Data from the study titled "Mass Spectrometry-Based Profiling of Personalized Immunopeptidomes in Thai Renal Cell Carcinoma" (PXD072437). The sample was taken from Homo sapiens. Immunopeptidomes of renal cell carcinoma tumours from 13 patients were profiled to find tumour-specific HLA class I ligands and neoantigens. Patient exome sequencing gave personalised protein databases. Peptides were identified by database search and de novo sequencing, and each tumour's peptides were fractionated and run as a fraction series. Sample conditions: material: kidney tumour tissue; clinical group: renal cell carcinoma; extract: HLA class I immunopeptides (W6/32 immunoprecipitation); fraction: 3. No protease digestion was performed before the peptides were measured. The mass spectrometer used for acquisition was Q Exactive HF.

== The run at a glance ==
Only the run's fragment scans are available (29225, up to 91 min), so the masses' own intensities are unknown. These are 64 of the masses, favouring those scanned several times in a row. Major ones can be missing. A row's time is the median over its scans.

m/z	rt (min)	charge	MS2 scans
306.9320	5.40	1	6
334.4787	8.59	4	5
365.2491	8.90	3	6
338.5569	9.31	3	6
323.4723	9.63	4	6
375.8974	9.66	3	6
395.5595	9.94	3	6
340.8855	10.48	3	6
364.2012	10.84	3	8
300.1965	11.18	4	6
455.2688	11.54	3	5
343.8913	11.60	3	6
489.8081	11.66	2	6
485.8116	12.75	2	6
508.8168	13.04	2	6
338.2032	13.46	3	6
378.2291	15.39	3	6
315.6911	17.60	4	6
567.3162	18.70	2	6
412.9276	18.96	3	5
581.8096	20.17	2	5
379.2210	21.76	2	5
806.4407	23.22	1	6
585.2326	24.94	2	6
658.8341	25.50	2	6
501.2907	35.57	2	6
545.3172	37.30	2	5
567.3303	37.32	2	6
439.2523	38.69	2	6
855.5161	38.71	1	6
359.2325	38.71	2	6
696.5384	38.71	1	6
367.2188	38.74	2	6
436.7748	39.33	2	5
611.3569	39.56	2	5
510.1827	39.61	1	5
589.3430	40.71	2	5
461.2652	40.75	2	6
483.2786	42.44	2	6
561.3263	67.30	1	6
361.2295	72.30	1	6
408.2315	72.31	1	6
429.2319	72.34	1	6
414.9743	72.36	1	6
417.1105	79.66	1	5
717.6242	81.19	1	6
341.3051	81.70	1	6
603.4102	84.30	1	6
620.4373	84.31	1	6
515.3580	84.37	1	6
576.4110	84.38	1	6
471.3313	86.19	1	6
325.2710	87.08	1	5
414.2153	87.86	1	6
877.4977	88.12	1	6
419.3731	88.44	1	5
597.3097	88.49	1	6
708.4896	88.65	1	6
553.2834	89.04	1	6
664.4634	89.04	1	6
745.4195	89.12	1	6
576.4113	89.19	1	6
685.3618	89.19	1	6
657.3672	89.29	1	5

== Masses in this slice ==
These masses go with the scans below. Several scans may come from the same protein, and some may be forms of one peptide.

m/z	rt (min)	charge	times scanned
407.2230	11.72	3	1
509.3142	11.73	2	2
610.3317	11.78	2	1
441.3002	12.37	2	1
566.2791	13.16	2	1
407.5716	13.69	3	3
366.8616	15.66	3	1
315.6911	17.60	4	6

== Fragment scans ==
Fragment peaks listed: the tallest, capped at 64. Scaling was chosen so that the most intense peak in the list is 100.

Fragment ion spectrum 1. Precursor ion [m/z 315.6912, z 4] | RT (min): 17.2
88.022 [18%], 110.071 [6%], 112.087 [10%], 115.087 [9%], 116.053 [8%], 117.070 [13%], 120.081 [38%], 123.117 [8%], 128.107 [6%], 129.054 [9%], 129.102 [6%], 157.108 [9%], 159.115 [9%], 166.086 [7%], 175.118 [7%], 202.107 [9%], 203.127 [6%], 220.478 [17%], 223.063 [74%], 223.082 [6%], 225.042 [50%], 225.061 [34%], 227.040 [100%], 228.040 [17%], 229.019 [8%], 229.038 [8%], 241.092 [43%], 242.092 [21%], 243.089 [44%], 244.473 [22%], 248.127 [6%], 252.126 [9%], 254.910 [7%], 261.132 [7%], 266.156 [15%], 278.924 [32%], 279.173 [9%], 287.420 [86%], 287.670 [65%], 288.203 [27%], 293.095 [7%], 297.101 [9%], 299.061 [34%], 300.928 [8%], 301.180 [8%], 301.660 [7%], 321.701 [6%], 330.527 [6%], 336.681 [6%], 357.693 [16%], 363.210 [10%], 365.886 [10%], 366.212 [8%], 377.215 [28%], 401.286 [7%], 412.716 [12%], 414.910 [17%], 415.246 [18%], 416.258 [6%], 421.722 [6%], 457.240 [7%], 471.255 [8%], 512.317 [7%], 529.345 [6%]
Fragment matches: 288.203 y2 | 401.286 y3 | 529.345 y4 | 157.108 b2^2+ | 244.473 b5^3+ | 512.317 y4-17 | 357.693 b5-17^2+ | 421.722 b6-17^2+ | 112.087 R-17 immonium | 120.081 F immonium
Best hit: RRFRDQIRL - highly likely
Source protein: Basement membrane-specific heparan sulfate proteoglycan core protein (HSPG2, P98160)

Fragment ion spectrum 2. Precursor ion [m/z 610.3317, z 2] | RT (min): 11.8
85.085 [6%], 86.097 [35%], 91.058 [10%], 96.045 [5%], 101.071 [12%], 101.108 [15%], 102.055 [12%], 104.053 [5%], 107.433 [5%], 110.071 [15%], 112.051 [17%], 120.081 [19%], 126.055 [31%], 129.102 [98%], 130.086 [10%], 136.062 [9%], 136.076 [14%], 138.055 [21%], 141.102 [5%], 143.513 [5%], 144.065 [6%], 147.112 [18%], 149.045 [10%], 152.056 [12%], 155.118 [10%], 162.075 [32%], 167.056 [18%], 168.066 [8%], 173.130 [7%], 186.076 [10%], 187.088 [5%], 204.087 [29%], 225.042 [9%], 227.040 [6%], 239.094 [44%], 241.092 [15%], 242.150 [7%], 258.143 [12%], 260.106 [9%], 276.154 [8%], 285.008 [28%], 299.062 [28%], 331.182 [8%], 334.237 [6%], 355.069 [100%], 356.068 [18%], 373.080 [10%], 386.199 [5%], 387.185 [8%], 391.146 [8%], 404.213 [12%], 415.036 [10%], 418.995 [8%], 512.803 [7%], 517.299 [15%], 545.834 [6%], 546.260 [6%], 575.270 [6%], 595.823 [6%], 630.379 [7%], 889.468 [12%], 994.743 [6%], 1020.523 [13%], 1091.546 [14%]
Fragment matches: 147.112 y1 | 276.154 y2 | 404.213 y3 | 517.299 y4 | 630.379 y5 | 889.468 y7 | 1020.523 y8 | 1091.546 y9 | 331.182 b3 | 129.102 y1-18 | 130.086 y1-17 | 258.143 y2-18 | 386.199 y3-18 | 387.185 y3-17 | 101.108 a1 | 391.146 int. MMQ | 86.097 L/I immonium | 101.071 Q immonium | 102.055 E immonium | 104.053 M immonium
Best hit: KAMMQILQEK - almost certain
Source protein: Interferon-induced GTP-binding protein Mx2 (MX2, P20592)

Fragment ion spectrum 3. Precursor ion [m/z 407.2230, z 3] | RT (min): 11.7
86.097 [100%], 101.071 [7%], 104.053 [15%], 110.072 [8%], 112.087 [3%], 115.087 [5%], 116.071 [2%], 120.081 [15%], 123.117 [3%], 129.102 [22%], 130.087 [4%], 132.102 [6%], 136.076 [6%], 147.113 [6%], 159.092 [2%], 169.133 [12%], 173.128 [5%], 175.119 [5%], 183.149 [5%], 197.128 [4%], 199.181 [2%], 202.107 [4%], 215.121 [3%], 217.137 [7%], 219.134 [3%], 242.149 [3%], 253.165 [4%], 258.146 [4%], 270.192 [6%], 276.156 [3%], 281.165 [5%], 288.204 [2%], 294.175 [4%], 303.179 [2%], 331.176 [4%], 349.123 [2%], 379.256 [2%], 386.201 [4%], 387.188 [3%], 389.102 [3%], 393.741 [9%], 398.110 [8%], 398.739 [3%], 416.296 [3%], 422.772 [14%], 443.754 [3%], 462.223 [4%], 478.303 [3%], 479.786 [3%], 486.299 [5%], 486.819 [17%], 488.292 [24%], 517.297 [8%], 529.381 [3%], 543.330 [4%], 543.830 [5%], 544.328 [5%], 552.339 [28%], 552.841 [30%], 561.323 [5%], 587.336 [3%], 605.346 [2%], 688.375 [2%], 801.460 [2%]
Same neutral mass as scan 2, at another charge and at about the same time. The peaks in common include that scan's b3, y1, y2 and y4.
Fragment matches: 147.113 y1 | 276.156 y2 | 517.297 y4 | 331.176 b3 | 462.223 b4 | 129.102 y1-18 | 130.087 y1-17 | 258.146 y2-18 | 386.201 y3-18 | 387.188 y3-17 | 86.097 L/I immonium | 101.071 Q immonium | 104.053 M immonium
Best hit: KAMMQILQEK - almost certain
Source protein: Interferon-induced GTP-binding protein Mx2 (MX2, P20592)

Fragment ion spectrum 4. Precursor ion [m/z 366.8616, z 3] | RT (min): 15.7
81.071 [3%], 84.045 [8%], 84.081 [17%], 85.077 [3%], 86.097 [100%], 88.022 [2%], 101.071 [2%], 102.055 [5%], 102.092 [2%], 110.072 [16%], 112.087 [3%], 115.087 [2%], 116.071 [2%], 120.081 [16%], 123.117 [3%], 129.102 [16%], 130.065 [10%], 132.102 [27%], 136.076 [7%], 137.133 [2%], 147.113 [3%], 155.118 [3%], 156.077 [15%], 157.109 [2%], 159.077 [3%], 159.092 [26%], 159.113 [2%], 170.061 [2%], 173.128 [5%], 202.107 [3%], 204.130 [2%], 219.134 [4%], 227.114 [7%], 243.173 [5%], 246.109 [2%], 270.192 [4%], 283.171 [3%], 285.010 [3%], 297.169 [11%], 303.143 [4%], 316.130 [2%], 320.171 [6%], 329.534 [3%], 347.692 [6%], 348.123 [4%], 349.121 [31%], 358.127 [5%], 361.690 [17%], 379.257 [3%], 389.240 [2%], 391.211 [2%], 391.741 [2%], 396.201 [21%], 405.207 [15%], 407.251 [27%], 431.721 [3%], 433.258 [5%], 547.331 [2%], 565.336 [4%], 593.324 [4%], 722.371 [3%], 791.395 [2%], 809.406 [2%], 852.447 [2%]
Fragment matches: 132.102 y1 | 219.134 y2 | 270.192 b2 | 407.251 b3 | 204.130 b3^2+ | 593.324 b4 | 297.169 b4^2+ | 722.371 b5 | 361.690 b5^2+ | 809.406 b6 | 405.207 b6^2+ | 389.240 b3-18 | 791.395 b6-18 | 396.201 b6-18^2+ | 431.721 b7-18^2+ | 379.257 a3 | 565.336 a4 | 159.077 int. SA | 246.109 int. SAS | 316.130 int. WE | 84.045 E-18 immonium | 86.097 L/I immonium | 102.055 E immonium | 110.072 H immonium | 112.087 R-17 immonium | 159.092 W immonium
Best hit: RIHWESASL - almost certain
Source protein: Complement C3 (C3, P01024)

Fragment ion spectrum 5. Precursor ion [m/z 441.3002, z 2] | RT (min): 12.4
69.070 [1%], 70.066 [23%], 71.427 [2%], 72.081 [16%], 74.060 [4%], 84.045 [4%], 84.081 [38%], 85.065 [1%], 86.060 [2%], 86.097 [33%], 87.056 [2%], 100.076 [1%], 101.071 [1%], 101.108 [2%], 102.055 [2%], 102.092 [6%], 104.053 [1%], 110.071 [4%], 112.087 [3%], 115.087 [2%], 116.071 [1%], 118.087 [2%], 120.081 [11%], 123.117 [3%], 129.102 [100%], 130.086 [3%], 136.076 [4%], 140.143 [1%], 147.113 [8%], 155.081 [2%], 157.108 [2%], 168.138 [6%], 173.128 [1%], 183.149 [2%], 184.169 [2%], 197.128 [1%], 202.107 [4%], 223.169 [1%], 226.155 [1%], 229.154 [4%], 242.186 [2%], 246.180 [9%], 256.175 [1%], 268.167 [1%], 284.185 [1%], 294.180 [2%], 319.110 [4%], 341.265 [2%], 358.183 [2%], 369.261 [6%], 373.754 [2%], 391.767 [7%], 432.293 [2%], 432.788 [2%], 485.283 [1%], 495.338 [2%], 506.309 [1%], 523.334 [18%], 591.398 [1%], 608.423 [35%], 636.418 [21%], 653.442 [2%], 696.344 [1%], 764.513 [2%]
Fragment matches: 118.087 y1 | 246.180 y2 | 256.175 b2 | 369.261 b3 | 523.334 b5 | 636.418 b6 | 764.513 b7 | 100.076 y1-18 | 229.154 y2-17 | 506.309 b5-17 | 373.754 b7-18^2+ | 341.265 a3 | 495.338 a5 | 608.423 a6 | 432.293 p-18^2+ | 432.788 p-17^2+ | 268.167 int. LPG | 70.066 P immonium | 72.081 V immonium | 84.081 K-17 immonium | 86.097 L/I immonium | 101.108 K immonium | 112.087 R-17 immonium
Best hit: RVLPGLKV - highly likely or RVPVAIKV - less likely
The fragments do not clearly separate these candidates.
Source protein: Proteasome subunit beta type-10 (PSMB10, P40306)

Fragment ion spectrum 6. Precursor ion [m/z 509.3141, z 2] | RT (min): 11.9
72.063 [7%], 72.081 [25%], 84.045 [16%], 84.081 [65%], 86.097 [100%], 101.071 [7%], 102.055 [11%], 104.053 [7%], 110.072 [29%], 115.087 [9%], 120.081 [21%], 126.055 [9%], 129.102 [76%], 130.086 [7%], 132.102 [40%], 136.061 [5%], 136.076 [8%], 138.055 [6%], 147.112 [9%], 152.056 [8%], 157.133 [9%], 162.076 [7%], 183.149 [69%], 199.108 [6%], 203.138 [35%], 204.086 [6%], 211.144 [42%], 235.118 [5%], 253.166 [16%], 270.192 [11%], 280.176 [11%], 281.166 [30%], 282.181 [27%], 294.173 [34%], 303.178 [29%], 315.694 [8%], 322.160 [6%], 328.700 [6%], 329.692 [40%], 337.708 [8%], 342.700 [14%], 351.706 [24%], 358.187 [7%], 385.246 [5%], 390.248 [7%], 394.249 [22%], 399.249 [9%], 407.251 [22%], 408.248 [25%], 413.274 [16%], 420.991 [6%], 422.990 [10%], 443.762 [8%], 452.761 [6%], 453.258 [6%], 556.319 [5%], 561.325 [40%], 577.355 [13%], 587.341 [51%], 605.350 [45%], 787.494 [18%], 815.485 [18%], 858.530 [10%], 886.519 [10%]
Fragment matches: 132.102 y1 | 203.138 y2 | 413.274 y4 | 270.192 b2 | 407.251 b3 | 605.350 b5 | 303.178 b5^2+ | 351.706 b6^2+ | 815.485 b7 | 408.248 b7^2+ | 886.519 b8 | 443.762 b8^2+ | 253.166 b2-17 | 587.341 b5-18 | 294.173 b5-18^2+ | 342.700 b6-18^2+ | 577.355 a5 | 787.494 a7 | 858.530 a8 | 183.149 int. PL-28 | 199.108 int. PT | 211.144 int. PL | 235.118 int. HP | 282.181 int. PLA | 86.097 L/I immonium | 110.072 H immonium
Best hit: IRHPTPLAL - almost certain
Source protein: Basement membrane-specific heparan sulfate proteoglycan core protein (HSPG2, P98160)

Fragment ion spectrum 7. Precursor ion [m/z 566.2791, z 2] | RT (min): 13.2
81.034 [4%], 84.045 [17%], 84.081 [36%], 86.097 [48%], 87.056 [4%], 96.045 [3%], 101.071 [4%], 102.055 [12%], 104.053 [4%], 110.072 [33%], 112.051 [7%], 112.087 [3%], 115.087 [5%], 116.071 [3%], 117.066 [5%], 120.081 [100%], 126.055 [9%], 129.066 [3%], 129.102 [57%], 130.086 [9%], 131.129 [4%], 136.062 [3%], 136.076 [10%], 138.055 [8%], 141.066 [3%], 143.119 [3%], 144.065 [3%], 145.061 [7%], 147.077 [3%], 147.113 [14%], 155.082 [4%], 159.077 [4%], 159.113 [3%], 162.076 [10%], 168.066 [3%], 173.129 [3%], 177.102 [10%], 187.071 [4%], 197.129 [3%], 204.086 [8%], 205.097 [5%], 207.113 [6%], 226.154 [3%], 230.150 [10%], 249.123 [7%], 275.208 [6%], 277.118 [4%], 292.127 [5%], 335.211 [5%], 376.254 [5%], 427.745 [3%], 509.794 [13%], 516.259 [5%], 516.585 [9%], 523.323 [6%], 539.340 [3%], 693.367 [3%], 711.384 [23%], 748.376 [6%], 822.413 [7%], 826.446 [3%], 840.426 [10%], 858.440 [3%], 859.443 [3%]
Fragment matches: 147.113 y1 | 275.208 y2 | 376.254 y3 | 523.323 y4 | 711.384 y6 | 840.426 y7 | 145.061 b2 | 292.127 b3 | 129.102 y1-18 | 130.086 y1-17 | 693.367 y6-18 | 822.413 y7-18 | 117.066 a2 | 84.045 E-18 immonium | 84.081 K-17 immonium | 102.055 E immonium | 104.053 M immonium | 120.081 F immonium
Best hit: SGFEGMFTKK - almost certain
Source protein: E3 SUMO-protein ligase RanBP2 (RANBP2, P49792)

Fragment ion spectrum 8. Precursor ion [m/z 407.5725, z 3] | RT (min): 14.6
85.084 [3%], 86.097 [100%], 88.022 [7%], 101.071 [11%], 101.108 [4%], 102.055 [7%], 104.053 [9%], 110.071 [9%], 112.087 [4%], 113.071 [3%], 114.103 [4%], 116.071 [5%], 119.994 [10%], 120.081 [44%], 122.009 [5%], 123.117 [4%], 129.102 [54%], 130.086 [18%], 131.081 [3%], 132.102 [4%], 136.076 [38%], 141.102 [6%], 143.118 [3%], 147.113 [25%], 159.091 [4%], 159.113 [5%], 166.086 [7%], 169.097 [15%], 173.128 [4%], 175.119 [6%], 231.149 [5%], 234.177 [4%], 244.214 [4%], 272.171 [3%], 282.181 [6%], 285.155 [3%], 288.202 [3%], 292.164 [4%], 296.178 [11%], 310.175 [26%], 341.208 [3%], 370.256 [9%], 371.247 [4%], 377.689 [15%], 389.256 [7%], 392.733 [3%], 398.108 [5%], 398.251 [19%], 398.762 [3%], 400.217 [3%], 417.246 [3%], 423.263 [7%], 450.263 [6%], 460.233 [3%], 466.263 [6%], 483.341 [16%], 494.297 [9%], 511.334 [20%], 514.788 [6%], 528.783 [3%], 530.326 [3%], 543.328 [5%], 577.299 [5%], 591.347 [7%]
Fragment matches: 147.113 y1 | 310.175 y2 | 423.263 y3 | 494.297 y4 | 591.347 y5 | 296.178 y5^2+ | 389.256 b3 | 543.328 b5 | 272.171 b5^2+ | 129.102 y1-18 | 130.086 y1-17 | 292.164 y2-18 | 371.247 b3-18 | 101.108 a1 | 141.102 int. PA-28 | 169.097 int. PA | 282.181 int. PAI | 86.097 L/I immonium | 120.081 F immonium | 136.076 Y immonium
Best hit: KLFPGSPAIYK - almost certain
Source protein: E3 SUMO-protein ligase RanBP2 (RANBP2, P49792) (or a close relative)

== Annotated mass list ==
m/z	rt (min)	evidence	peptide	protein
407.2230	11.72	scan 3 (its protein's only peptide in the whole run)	KAMMQILQEK	MX2 (rests on one peptide)
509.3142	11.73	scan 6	IRHPTPLAL	HSPG2
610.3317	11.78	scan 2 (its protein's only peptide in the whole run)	KAMMQILQEK	MX2 (rests on one peptide)
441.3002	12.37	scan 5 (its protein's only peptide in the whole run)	RVLPGLKV	PSMB10 (rests on one peptide)
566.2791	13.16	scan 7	SGFEGMFTKK	RANBP2
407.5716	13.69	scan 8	KLFPGSPAIYK	RANBP2 (or a close relative)
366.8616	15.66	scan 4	RIHWESASL	C3
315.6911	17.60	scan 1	RRFRDQIRL	HSPG2

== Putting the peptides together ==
- Scans 1 and 6: 2 peptides of Basement membrane-specific heparan sulfate proteoglycan core protein (HSPG2, P98160). These scans cover residues 534-542 and 3746-3754 of its 4391 residues.
- Scans 7 and 8: 2 peptides of E3 SUMO-protein ligase RanBP2 (RANBP2, P49792). These scans cover residues 123-133 and 1597-1606 of its 3224 residues. 1 of the peptides could also come from a close relative.